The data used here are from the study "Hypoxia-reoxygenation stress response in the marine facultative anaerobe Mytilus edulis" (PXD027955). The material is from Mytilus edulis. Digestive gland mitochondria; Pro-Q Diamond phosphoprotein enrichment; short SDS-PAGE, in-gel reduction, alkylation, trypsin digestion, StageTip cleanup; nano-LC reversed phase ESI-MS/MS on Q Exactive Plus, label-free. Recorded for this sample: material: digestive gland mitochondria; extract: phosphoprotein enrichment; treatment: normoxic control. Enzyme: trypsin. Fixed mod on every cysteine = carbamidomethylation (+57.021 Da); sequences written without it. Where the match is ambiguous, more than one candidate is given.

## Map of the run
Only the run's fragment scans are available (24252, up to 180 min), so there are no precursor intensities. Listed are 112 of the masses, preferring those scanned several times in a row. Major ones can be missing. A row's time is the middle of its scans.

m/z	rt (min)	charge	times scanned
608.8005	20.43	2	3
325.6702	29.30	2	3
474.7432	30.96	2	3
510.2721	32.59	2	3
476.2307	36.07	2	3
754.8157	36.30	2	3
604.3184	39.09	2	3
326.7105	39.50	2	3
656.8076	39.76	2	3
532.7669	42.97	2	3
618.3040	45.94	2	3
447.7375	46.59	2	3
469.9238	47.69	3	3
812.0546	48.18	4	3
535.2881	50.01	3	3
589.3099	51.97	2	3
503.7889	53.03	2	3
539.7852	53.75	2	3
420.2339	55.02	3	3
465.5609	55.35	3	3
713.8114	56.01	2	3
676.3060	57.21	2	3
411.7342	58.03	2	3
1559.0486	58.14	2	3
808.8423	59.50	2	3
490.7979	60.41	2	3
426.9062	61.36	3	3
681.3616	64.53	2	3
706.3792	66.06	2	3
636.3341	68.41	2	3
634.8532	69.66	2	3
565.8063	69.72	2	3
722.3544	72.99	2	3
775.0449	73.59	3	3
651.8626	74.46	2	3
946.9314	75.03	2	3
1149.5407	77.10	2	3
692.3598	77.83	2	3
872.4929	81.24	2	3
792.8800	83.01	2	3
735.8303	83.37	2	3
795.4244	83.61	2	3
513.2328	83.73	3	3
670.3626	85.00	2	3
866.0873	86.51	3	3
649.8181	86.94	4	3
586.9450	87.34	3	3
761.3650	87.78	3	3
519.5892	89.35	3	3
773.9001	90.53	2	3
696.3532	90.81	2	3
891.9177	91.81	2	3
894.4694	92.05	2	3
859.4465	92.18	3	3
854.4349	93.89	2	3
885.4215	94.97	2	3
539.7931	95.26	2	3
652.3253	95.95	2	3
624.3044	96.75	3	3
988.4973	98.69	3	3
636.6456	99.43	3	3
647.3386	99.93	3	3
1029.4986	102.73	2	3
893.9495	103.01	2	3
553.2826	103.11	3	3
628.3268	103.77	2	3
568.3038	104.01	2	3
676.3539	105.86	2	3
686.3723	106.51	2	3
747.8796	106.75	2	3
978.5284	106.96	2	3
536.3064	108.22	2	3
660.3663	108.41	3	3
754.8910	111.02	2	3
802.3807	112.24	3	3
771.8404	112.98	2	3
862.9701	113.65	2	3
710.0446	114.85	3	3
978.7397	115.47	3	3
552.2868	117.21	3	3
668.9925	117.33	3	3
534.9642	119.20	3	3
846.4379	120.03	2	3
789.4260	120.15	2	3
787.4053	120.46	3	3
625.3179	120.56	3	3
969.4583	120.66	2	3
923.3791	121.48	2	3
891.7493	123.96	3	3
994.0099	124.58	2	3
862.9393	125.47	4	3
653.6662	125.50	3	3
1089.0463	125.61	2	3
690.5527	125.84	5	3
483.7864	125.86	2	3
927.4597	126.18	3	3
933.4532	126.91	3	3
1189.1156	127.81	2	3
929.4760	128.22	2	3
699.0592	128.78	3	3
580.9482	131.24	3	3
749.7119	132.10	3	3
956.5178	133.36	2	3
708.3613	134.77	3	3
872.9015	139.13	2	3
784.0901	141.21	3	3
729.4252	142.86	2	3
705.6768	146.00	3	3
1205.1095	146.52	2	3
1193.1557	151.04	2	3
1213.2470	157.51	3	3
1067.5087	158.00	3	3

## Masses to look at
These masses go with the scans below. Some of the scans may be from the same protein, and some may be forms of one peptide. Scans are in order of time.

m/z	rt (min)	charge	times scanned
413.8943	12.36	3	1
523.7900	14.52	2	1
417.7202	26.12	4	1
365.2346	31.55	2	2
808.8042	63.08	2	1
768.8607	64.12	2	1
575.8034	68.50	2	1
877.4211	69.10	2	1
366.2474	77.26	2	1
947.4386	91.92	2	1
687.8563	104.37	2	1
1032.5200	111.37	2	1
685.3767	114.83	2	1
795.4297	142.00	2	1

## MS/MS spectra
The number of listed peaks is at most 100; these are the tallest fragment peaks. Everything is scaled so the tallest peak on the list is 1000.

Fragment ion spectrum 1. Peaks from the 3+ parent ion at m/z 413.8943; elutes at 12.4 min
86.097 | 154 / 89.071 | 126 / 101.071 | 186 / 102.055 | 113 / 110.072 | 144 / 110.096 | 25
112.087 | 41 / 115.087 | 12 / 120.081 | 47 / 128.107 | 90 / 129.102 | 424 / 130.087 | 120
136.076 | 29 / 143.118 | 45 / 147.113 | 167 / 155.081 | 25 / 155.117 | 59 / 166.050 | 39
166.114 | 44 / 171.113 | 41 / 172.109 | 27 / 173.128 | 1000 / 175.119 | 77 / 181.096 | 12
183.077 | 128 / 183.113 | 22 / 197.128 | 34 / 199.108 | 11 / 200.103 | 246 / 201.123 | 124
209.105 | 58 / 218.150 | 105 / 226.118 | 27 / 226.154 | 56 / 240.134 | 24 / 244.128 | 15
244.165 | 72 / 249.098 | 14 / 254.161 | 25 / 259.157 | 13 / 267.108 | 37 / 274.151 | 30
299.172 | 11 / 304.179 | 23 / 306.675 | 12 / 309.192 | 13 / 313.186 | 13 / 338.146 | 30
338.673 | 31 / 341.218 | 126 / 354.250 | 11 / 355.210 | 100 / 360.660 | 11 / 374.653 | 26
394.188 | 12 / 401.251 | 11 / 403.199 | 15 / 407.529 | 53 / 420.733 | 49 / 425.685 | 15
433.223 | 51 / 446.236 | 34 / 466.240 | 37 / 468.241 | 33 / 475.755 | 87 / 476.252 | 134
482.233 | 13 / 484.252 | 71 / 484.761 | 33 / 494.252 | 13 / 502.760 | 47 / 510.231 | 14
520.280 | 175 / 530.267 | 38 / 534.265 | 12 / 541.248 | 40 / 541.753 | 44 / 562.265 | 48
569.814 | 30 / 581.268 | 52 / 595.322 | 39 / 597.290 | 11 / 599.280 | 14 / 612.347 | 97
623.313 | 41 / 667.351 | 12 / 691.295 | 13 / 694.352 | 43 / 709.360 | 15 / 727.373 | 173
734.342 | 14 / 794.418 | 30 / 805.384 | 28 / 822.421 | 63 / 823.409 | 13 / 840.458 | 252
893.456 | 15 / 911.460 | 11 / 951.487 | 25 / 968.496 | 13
Ion assignments: y1 +K at 147.11 | y2 +A at 218.15 | y3 +H at 355.21 | y4 +E at 484.25 | y5 +K at 612.35 | y5 2+ at 306.68 | y6 +D at 727.37 | y7 +L at 840.46 | y7 2+ at 420.73 | y8 2+ +Q at 484.76 | y9 2+ +A at 520.28 | y10 2+ +V at 569.81 | b2 +TV at 201.12 | y1-H2O at 129.10 | y1-NH3 at 130.09 | y4-H2O at 466.24 | y5-NH3 at 595.32 | y6-H2O at 709.36 | y8-NH3 at 951.49 | y8-H2O 2+ at 475.76 | y8-NH3 2+ at 476.25 | b2-H2O at 183.11 | b9-H2O 2+ at 502.76 | a2 at 173.13 | a3 at 244.17 | int. VA-CO at 143.12 | int. VA at 171.11 | int. AQ-CO at 172.11 | int. AQ at 200.10 | int. HA at 209.11 | int. DK at 244.13 | int. EH-H2O at 249.10 | int. EH at 267.11 | int. VAQ at 299.17 | int. AQL at 313.19 | int. EHA at 338.15 | int. DKEH at 510.23 | L/I immonium at 86.10 | Q immonium at 101.07 | E immonium at 102.06 | H immonium at 110.07
Best match: TVAQLDKEHAK
Confidence in the match: very strong, 99%

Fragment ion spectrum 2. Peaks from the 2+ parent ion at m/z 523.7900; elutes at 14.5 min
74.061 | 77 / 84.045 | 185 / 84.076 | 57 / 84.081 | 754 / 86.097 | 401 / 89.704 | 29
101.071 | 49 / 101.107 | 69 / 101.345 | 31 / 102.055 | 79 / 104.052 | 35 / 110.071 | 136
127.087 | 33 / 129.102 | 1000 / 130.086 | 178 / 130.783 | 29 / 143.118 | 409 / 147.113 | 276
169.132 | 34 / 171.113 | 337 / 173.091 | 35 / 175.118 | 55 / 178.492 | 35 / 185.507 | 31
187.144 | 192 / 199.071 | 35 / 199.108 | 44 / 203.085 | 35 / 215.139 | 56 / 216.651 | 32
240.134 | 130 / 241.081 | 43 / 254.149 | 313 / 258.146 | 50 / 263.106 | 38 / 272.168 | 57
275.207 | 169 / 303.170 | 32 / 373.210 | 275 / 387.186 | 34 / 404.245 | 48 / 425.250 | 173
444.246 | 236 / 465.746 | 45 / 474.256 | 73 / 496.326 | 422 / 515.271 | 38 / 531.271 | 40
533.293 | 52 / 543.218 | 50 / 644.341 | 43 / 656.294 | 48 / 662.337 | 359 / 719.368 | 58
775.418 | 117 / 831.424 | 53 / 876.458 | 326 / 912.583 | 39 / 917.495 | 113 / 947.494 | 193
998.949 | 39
Ion assignments: y1 +K at 147.11 | y2 +K at 275.21 | y3 +E at 404.25 | y4 +E at 533.29 | y5 +E at 662.34 | y6 +L at 775.42 | y7 +T at 876.46 | y8 +A at 947.49 | y8 2+ at 474.26 | b2 +VA at 171.11 | y1-H2O at 129.10 | y1-NH3 at 130.09 | y4-H2O 2+ at 258.15 | y8-NH3 2+ at 465.75 | b3-H2O at 254.15 | a2 at 143.12 | parent-NH3 2+ at 515.27 | int. AT at 173.09 | int. TL-CO at 187.14 | int. TL at 215.14 | int. EEK at 387.19 | T immonium at 74.06 | E-H2O immonium at 84.05 | K-NH3 immonium at 84.08 | L/I immonium at 86.10 | K immonium at 101.11 | E immonium at 102.06
Best match: VATLEEEKK
Confidence in the match: very strong, 99%

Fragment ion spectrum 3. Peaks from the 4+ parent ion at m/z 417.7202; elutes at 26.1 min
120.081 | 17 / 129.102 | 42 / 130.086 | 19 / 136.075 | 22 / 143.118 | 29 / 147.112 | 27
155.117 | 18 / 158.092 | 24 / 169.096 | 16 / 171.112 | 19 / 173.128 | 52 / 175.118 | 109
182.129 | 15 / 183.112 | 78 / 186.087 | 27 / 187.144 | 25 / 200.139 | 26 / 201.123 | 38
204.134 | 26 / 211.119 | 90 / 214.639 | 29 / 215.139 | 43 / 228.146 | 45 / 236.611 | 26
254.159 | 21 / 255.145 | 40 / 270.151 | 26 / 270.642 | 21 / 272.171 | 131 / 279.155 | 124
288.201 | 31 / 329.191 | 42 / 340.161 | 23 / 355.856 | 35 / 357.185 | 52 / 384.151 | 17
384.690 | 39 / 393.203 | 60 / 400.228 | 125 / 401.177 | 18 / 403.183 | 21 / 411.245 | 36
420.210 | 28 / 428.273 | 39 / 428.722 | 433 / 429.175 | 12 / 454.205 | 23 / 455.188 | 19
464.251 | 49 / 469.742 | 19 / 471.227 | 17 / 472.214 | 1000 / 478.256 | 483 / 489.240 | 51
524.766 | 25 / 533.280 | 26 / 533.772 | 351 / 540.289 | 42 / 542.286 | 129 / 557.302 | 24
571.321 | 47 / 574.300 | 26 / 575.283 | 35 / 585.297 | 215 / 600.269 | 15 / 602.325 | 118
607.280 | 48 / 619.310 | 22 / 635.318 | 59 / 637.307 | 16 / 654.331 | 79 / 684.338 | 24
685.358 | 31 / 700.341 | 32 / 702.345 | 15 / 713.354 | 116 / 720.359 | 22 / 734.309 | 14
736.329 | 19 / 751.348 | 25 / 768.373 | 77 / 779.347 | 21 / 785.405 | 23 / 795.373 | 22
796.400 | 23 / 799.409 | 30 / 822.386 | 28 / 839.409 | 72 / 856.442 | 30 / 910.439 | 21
Ion assignments: y1 +R at 175.12 | y2 +P at 272.17 | y3 +R at 428.27 | y3 2+ at 214.64 | y6 +NNE at 785.41 | y6 2+ at 393.20 | y7 +A at 856.44 | y7 2+ at 428.72 | y8 2+ +V at 478.26 | y9 2+ +Q at 542.29 | b2 +AR at 228.15 | b3 +E at 357.19 | b4 +D at 472.21 | b4 2+ at 236.61 | b5 +I at 585.30 | b6 +Q at 713.35 | y1-NH3 at 158.09 | y2-H2O at 254.16 | y2-NH3 at 255.15 | y3-NH3 at 411.25 | y4-NH3 at 540.29 | y5-NH3 at 654.33 | y6-NH3 at 768.37 | y6-NH3 2+ at 384.69 | y7-NH3 at 839.41 | y7-NH3 2+ at 420.21 | y8-NH3 2+ at 469.74 | y9-H2O 2+ at 533.28 | y9-NH3 2+ at 533.77 | b2-NH3 at 211.12 | b3-NH3 at 340.16 | b4-H2O at 454.21 | b4-NH3 at 455.19 | a3 at 329.19 | a5 at 557.30 | a6 at 685.36 | int. VA-CO at 143.12 | int. VA at 171.11 | int. AN at 186.09 | int. RED at 401.18 | int. ANNE at 429.18
Best match: AREDIQVANNERPR
Confidence in the match: very strong, 99%

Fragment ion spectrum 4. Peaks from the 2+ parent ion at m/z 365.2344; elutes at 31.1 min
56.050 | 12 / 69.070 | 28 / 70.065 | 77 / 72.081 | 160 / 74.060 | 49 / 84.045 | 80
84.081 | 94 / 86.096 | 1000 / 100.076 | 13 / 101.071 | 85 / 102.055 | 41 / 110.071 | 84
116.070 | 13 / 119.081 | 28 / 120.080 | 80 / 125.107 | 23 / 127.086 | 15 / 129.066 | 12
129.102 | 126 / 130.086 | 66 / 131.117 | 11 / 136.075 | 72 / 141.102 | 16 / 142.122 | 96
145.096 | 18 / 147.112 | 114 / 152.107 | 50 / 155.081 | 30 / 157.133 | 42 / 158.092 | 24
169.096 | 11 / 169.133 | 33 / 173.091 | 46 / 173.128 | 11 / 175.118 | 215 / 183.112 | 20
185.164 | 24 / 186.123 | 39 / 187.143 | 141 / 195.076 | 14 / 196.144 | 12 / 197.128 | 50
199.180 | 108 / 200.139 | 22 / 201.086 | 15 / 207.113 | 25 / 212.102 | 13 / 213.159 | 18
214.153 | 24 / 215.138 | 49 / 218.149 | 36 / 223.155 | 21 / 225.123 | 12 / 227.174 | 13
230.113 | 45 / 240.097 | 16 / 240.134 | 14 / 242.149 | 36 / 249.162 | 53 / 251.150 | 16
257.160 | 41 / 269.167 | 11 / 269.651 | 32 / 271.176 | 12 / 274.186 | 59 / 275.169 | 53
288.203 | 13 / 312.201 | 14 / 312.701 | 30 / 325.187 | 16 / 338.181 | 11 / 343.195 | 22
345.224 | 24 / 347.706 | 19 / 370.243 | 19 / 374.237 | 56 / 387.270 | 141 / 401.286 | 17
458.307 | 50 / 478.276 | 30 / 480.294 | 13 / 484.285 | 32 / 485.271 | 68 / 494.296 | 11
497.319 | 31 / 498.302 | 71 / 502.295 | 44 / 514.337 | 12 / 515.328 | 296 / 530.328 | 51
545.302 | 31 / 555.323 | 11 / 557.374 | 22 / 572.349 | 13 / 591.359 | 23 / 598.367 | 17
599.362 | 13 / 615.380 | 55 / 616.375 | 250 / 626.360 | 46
Ion assignments: y1 +R at 175.12 | y2 +V at 274.19 | y3 +A at 345.22 | y4 +I at 458.31 | y5 +V at 557.37 | b2 +AT at 173.09 | y1-NH3 at 158.09 | y2-NH3 at 257.16 | b2-H2O at 155.08 | a2 at 145.10 | V immonium at 72.08 | T immonium at 74.06 | L/I immonium at 86.10
Best match: ATVIAVR
Confidence in the match: very weak, 35%
Not ruled out: KALGNVK (very weak, 10%); KAGINVK (very weak, 10%)
Another sequence also explains some of the peaks.

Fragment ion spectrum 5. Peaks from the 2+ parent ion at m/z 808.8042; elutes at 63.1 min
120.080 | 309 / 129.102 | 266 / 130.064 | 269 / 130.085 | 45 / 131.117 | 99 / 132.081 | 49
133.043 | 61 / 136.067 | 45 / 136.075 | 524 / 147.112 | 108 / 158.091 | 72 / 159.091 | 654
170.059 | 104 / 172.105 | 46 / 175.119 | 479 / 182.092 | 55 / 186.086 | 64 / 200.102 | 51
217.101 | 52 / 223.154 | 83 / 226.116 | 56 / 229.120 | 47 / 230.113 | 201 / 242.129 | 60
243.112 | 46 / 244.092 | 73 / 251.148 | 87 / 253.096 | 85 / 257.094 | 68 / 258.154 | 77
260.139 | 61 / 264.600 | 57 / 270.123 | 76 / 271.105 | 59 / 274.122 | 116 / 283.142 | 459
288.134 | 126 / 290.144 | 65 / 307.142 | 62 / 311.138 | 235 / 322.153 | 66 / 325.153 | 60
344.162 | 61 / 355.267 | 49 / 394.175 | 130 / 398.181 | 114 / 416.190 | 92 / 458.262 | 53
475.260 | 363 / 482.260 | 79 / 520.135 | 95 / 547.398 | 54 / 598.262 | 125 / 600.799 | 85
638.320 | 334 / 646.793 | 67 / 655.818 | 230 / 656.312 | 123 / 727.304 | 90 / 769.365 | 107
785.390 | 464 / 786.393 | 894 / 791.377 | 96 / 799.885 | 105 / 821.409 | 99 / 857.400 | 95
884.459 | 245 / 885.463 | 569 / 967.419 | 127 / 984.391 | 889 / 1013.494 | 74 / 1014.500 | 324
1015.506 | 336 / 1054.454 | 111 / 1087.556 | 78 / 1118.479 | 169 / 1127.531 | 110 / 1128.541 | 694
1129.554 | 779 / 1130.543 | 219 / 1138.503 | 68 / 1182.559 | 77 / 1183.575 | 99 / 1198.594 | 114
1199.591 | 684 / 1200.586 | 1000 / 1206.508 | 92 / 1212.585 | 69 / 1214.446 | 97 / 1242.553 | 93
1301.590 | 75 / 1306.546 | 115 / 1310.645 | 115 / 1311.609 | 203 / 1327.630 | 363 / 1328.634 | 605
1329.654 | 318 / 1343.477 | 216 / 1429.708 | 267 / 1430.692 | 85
Ion assignments: y1 +K at 147.11 | y2 +C at 307.14 | y3 +S at 394.18 | y5 +GF at 598.26 | y6 +E at 727.30 | y8 +PC at 984.39 | y10 +DD at 1214.45 | y11 +E at 1343.48 | b2 +LC at 274.12 | y1-H2O at 129.10 | y1-NH3 at 130.09 | F immonium at 120.08 | C(cam) immonium at 133.04
Best match: LCEDDPCEGFSCK
Confidence in the match: strong, 90%
Looks chimeric with: WTQANEVFYGKDR/2 at m/z 807.39, with y1 at 175.12 | b2 at 288.13 | y2 at 290.14 | b3 at 416.19 | y4 at 475.26 | y5 at 638.32 | y6 at 785.39 | y7 at 884.46

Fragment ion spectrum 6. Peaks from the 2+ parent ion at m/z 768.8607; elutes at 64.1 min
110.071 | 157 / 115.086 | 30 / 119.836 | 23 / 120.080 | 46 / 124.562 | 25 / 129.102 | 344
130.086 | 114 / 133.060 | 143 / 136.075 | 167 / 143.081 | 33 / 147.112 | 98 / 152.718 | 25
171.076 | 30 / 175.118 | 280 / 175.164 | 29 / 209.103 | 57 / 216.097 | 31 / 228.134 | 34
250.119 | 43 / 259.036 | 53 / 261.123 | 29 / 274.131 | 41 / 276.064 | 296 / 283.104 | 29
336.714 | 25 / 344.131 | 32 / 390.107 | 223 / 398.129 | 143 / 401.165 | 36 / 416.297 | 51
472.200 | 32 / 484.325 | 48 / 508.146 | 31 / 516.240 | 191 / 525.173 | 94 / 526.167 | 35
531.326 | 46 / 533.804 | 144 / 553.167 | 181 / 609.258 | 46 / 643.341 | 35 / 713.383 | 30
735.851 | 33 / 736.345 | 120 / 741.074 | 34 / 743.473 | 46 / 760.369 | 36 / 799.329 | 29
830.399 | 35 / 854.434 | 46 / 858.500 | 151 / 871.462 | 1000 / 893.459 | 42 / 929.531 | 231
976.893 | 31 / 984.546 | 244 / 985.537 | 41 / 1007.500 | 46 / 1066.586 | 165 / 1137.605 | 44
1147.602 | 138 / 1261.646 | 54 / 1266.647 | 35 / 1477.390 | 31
Ion assignments: y1 +R at 175.12 | y3 +LK at 416.30 | y4 +D at 531.33 | y7 +PEN at 871.46 | y8 +L at 984.55 | y9 +Y at 1147.60 | y10 +N at 1261.65 | b2 +DC at 276.06 | b3 +N at 390.11 | b4 +Y at 553.17 | y7-NH3 at 854.43 | a4 at 525.17 | int. ENDL at 472.20 | Y immonium at 136.08
Best match: DCNYLPENDLKR
Confidence in the match: very strong, 99%

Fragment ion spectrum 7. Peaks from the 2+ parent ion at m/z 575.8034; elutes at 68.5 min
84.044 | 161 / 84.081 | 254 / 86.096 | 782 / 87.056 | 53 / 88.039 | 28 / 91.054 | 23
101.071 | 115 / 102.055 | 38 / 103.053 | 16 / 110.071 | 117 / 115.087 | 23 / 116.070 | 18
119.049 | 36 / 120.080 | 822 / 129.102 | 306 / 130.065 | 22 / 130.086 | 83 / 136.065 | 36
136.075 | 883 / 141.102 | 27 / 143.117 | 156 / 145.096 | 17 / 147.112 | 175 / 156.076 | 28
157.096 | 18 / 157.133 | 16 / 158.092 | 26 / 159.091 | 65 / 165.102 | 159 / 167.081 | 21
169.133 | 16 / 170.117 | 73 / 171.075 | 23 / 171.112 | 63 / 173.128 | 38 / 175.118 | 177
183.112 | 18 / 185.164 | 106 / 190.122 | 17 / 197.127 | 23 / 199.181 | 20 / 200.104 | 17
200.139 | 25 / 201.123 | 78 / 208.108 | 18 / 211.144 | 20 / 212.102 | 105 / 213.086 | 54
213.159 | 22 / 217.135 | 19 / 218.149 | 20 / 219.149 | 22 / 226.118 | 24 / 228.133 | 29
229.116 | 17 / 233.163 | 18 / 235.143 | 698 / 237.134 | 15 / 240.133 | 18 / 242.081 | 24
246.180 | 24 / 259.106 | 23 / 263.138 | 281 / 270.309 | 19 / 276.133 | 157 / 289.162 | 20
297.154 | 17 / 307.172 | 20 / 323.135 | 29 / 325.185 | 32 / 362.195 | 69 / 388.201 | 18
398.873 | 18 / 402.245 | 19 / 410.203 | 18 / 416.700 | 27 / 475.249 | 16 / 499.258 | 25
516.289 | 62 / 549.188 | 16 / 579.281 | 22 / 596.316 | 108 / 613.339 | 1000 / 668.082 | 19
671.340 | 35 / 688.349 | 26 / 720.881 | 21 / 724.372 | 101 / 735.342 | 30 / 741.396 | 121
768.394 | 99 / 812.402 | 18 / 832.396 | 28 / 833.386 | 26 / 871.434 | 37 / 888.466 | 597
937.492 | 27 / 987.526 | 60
Ion assignments: y1 +R at 175.12 | y2 +N at 289.16 | y3 +L at 402.25 | y4 +N at 516.29 | y5 +P at 613.34 | y5 2+ at 307.17 | y6 +Q at 741.40 | y7 +F at 888.47 | y8 +V at 987.53 | b2 +YV at 263.14 | b3 +F at 410.20 | y1-NH3 at 158.09 | y4-NH3 at 499.26 | y5-NH3 at 596.32 | y6-NH3 at 724.37 | y7-NH3 at 871.43 | a2 at 235.14 | int. NL-CO at 200.14 | int. PN at 212.10 | int. QP at 226.12 | int. NL at 228.13 | int. FQ at 276.13 | int. PNL at 325.19 | Q-NH3 immonium at 84.04 | L/I immonium at 86.10 | N immonium at 87.06 | Q immonium at 101.07 | F immonium at 120.08 | Y immonium at 136.08
Best match: YVFQPNLNR
Confidence in the match: very strong, 99%

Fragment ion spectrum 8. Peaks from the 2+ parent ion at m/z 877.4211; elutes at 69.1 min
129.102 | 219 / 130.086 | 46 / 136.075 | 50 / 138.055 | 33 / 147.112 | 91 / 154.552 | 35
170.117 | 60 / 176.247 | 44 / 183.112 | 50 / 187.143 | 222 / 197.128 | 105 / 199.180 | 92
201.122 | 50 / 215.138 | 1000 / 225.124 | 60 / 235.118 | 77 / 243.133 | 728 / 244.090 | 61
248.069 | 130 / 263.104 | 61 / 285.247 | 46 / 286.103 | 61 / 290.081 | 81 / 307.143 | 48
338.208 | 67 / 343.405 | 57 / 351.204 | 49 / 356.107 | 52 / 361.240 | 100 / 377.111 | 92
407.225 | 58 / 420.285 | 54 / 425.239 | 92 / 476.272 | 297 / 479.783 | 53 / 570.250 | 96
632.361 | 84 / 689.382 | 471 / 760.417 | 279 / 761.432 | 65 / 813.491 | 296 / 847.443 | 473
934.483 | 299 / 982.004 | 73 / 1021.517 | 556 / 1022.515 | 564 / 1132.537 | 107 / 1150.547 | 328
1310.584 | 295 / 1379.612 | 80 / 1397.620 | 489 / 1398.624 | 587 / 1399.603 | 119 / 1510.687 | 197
Ion assignments: -
Best match: unidentified

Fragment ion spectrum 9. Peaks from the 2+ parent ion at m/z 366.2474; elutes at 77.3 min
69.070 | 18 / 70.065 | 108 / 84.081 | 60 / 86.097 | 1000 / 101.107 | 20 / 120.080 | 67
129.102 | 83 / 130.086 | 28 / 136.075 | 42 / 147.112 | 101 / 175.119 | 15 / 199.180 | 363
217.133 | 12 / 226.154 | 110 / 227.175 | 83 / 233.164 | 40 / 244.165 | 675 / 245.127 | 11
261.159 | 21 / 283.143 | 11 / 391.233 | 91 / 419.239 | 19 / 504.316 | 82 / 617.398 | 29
Ion assignments: -
Best match: unassigned

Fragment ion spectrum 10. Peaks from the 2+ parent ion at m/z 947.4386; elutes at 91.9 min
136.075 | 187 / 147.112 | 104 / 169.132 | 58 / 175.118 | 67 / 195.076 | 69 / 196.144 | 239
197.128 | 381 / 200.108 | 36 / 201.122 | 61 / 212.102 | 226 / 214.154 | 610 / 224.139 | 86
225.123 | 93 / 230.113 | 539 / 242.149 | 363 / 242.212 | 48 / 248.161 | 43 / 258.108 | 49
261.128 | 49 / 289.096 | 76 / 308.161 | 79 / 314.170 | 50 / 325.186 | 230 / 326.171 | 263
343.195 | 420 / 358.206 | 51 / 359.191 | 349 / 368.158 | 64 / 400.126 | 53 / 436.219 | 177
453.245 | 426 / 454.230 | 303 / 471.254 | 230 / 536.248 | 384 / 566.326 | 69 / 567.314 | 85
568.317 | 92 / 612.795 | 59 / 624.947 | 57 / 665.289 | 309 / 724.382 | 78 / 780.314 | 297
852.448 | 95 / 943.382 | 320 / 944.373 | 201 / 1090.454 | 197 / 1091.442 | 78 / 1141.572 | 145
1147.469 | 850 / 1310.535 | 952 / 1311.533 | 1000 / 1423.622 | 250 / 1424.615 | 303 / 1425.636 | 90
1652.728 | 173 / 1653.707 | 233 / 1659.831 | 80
Ion assignments: y1 +K at 147.11 | y2 +T at 248.16 | y4 +CQ at 536.25 | y5 +E at 665.29 | y6 +D at 780.31 | y7 +Y at 943.38 | y8 +F at 1090.45 | y9 +G at 1147.47 | y10 +Y at 1310.54 | y11 +I at 1423.62 | y13 +TQ at 1652.73 | b2 +QI at 242.15 | b3 +T at 343.20 | b4 +Q at 471.25 | y3-H2O at 358.21 | y3-NH3 at 359.19 | b2-H2O at 224.14 | b2-NH3 at 225.12 | b3-H2O at 325.19 | b3-NH3 at 326.17 | b4-H2O at 453.25 | b4-NH3 at 454.23 | b5-H2O at 566.33 | b5-NH3 at 567.31 | a2 at 214.15 | int. TQ-H2O at 212.10 | int. TQ at 230.11 | int. CQ at 289.10 | int. YGF at 368.16 | Y immonium at 136.08 | y10 13C at 1311.53 | y11 13C at 1424.62
Best match: QITQIYGFYDECQTK
Confidence in the match: very strong, 99%

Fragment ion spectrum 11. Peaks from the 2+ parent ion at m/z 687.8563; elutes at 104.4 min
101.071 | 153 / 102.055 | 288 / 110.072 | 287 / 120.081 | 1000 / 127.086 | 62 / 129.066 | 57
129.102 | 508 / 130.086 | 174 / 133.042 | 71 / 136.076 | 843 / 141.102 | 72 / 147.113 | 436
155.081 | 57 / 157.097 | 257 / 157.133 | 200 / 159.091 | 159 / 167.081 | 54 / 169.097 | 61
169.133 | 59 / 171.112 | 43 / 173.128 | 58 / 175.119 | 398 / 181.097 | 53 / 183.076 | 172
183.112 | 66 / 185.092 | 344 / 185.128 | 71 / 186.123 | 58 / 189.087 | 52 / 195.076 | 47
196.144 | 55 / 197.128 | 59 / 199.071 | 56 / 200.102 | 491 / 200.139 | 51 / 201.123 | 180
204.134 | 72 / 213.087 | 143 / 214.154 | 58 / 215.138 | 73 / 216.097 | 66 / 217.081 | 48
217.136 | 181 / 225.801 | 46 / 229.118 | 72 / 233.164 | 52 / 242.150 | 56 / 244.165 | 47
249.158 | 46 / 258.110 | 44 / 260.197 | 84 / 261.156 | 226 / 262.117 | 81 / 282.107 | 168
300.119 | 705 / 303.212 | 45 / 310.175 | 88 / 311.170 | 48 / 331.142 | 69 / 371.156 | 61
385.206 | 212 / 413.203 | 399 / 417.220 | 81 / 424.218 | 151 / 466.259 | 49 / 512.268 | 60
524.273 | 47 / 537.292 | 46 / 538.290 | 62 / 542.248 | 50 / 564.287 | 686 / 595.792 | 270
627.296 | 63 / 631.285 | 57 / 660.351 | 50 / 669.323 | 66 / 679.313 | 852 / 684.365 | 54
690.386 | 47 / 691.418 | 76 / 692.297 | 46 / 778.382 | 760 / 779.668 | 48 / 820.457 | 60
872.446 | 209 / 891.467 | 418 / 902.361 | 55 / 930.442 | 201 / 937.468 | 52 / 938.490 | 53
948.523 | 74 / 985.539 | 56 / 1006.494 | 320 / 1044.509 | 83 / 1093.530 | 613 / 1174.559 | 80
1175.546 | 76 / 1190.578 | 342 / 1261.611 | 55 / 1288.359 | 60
Ion assignments: y1 +R at 175.12 | y4 +GGQ at 417.22 | y5 +F at 564.29 | y6 +D at 679.31 | y7 +V at 778.38 | y8 +L at 891.47 | y9 +D at 1006.49 | y10 +S at 1093.53 | y11 +P at 1190.58 | y11 2+ at 595.79 | y12 +A at 1261.61 | b2 +IA at 185.13 | a2 at 157.13 | int. FGG at 262.12 | int. PSD-H2O at 282.11 | int. PSD at 300.12 | int. APSD at 371.16 | int. PSDL at 413.20 | int. PSDLV at 512.27 | int. PSDLVD at 627.30 | Q immonium at 101.07 | F immonium at 120.08
Best match: IAPSDLVDFGGQR
Confidence in the match: very strong, 99%

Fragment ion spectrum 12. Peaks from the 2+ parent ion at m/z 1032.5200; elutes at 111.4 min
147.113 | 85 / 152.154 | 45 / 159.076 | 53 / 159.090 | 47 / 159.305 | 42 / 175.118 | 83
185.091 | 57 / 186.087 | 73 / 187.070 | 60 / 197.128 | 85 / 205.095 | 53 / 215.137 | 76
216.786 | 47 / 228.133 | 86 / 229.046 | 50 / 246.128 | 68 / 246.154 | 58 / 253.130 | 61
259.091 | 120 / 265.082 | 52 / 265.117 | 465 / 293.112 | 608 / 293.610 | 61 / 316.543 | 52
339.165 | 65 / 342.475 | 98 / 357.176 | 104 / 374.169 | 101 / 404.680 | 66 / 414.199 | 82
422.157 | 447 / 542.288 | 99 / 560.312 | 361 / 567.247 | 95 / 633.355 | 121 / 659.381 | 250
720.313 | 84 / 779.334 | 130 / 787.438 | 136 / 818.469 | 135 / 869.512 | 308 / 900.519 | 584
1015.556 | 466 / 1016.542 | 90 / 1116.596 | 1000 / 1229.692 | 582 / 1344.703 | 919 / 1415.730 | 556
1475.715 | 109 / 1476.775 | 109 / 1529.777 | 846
Ion assignments: y1 +R at 175.12 | y2 +A at 246.15 | y5 +SNI at 560.31 | y6 +V at 659.38 | y7 +Q at 787.44 | y8 +L at 900.52 | y9 +D at 1015.56 | y10 +T at 1116.60 | y11 +I at 1229.69 | y12 +D at 1344.70 | y13 +A at 1415.73 | y14 +N at 1529.78 | b2 +YE at 293.11 | b3 +E at 422.16 | b6 +LNA at 720.31 | a2 at 265.12 | int. AD-CO at 159.08 | int. NA at 186.09 | int. AD at 187.07 | int. IT-H2O at 197.13 | int. IT at 215.14 | int. LN at 228.13 | int. EE at 259.09 | int. ELN-H2O at 339.17 | int. ELN at 357.18 | int. LNAD at 414.20
Best match: YEELNADITDLQVSNIAR
Confidence in the match: very strong, 99%

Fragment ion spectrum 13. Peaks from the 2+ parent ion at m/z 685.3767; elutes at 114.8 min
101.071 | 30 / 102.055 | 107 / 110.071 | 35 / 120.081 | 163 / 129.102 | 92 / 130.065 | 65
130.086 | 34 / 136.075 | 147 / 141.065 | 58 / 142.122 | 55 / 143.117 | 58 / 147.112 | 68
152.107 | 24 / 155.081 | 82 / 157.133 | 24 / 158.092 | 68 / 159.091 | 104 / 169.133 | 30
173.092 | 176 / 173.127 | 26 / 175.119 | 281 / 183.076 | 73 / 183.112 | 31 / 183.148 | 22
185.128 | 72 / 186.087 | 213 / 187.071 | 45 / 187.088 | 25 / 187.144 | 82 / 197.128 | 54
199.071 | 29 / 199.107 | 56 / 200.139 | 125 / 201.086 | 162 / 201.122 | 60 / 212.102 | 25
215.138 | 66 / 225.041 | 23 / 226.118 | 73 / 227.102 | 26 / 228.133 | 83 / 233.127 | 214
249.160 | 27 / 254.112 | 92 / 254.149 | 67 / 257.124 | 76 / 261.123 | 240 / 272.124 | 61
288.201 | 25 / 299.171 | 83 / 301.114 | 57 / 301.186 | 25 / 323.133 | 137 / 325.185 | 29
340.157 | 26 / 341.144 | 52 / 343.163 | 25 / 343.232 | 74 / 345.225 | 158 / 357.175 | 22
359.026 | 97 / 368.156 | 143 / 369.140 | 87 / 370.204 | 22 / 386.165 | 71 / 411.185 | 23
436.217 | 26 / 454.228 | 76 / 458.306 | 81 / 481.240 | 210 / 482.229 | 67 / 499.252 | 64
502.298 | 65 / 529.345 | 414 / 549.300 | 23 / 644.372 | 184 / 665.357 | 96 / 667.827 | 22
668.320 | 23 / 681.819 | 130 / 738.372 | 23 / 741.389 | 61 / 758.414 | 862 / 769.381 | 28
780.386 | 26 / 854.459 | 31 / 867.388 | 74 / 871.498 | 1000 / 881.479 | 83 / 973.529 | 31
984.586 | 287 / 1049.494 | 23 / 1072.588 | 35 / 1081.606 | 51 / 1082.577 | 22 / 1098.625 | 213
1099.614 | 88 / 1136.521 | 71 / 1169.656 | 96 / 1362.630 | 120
Ion assignments: y1 +R at 175.12 | y2 +I at 288.20 | y3 +G at 345.23 | y4 +L at 458.31 | y5 +A at 529.35 | y6 +D at 644.37 | y7 +N at 758.41 | y8 +L at 871.50 | y9 +L at 984.59 | y10 +N at 1098.63 | y11 +A at 1169.66 | b2 +EA at 201.09 | b3 +A at 272.12 | b4 +N at 386.17 | b5 +L at 499.25 | y1-NH3 at 158.09 | y7-NH3 at 741.39 | y8-NH3 at 854.46 | y10-NH3 at 1081.61 | b2-H2O at 183.08 | b3-H2O at 254.11 | b4-H2O at 368.16 | b4-NH3 at 369.14 | b5-H2O at 481.24 | b5-NH3 at 482.23 | a1 at 102.06 | a2 at 173.09 | int. AL-CO at 157.13 | int. AL at 185.13 | int. AN at 186.09 | int. DA at 187.07 | int. NL-CO at 200.14 | int. NL at 228.13 | int. AAN at 257.12 | int. ANL at 299.17 | int. NDA at 301.11 | int. LND at 343.16 | int. DALG at 357.18 | int. AN 13C at 187.09
Best match: EAANLLNDALGIR
Confidence in the match: very strong, 99%

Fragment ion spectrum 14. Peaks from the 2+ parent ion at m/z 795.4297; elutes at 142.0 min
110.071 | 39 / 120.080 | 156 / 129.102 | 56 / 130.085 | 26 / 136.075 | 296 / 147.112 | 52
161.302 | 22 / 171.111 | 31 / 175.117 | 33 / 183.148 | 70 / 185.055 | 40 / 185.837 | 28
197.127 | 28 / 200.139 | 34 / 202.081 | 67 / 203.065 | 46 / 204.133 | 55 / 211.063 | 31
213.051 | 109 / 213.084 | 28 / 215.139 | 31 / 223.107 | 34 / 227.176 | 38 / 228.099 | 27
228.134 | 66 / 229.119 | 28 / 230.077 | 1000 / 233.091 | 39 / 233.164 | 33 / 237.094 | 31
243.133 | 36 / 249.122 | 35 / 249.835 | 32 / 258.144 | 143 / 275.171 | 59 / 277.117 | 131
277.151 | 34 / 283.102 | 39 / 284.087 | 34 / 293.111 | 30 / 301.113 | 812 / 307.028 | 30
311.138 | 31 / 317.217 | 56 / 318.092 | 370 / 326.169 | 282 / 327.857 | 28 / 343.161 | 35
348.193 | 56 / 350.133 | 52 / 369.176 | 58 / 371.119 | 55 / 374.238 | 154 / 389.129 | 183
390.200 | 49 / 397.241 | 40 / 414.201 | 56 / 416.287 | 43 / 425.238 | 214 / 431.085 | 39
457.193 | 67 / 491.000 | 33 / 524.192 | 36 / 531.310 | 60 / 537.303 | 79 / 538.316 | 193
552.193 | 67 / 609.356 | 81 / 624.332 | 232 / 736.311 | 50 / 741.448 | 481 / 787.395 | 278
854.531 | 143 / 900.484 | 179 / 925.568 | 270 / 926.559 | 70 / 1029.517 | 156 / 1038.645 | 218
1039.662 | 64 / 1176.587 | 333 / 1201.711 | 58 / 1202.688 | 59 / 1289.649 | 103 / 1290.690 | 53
Ion assignments: y1 +K at 147.11 | y2 +G at 204.13 | y3 +L at 317.22 | y4 +V at 416.29 | y5 +D at 531.31 | y7 +PI at 741.45 | y8 +L at 854.53 | y9 +A at 925.57 | y10 +L at 1038.65 | y11 +Y at 1201.71 | b2 +SD at 203.07 | b3 +D at 318.09 | b4 +A at 389.13 | b5 +Y at 552.19 | b7 +LA at 736.31 | y1-H2O at 129.10 | y1-NH3 at 130.09 | b2-H2O at 185.06 | b4-H2O at 371.12 | a5 at 524.19 | int. PID at 326.17 | int. AYL at 348.19 | int. DAY at 350.13 | int. PIDV at 425.24 | Y immonium at 136.08
Best match: SDDAYLALPIDVLGK
Confidence in the match: strong, 90%
Looks chimeric with: DNALFELYSYVQK/2 at m/z 795.39, with b2 at 230.08 | y2 at 275.17 | b3 at 301.11 | y3 at 374.24 | y4 at 537.30 | y5 at 624.33 | y6 at 787.40 | y7 at 900.48 | y8 at 1029.52 | y9 at 1176.59

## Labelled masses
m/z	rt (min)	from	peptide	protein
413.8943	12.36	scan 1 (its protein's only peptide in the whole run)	TVAQLDKEHAK	MTSS1 (A0A8S3Q9U2) (rests on one peptide)
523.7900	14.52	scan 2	VATLEEEKK	Kinesin light chain (A0A8S3QPN7)
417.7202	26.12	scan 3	AREDIQVANNERPR	Band 7 domain-containing protein (A0A8S3PZF0)
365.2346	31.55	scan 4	ATVIAVR (only a guess)	-
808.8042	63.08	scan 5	LCEDDPCEGFSCK	Fibropellin-3,Sushi, von Willebrand factor type A, EGF and pentraxin domain-containing protein 1 (A0A8S3R9B3)
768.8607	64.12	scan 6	DCNYLPENDLKR	Serine/threonine-protein phosphatase (A0A8S3SQM5)
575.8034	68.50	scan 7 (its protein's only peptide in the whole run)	YVFQPNLNR	Uncharacterized protein (A0A8S3UGS2) (rests on one peptide)
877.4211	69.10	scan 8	not assigned	-
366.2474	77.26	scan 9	not assigned	-
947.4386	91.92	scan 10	QITQIYGFYDECQTK	Serine/threonine-protein phosphatase (A0A8S3SQM5)
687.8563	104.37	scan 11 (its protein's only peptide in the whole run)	IAPSDLVDFGGQR	Choline transporter-like protein (A0A8S3TCJ3) (rests on one peptide)
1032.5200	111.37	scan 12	YEELNADITDLQVSNIAR	Band 7 domain-containing protein (A0A8S3PZF0)
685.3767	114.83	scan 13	EAANLLNDALGIR	Kinesin light chain (A0A8S3QPN7)
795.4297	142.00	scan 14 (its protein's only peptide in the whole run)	SDDAYLALPIDVLGK	TNFR-Cys domain-containing protein (A0A8S3UIG7) (rests on one peptide)

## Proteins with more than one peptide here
- Scans 2 and 13: 2 peptides of Kinesin light chain (MEDL_11661, A0A8S3QPN7). These scans cover residues 148-156 and 322-334 of its 707 residues.
- Scans 3 and 12: 2 peptides of Band 7 domain-containing protein (MEDL_3242, A0A8S3PZF0). These scans cover residues 162-179 and 193-206 of its 298 residues.
- Scans 6 and 10: 2 peptides of Serine/threonine-protein phosphatase (MEDL_33819, A0A8S3SQM5). These scans cover residues 35-46 and 115-129 of its 279 residues.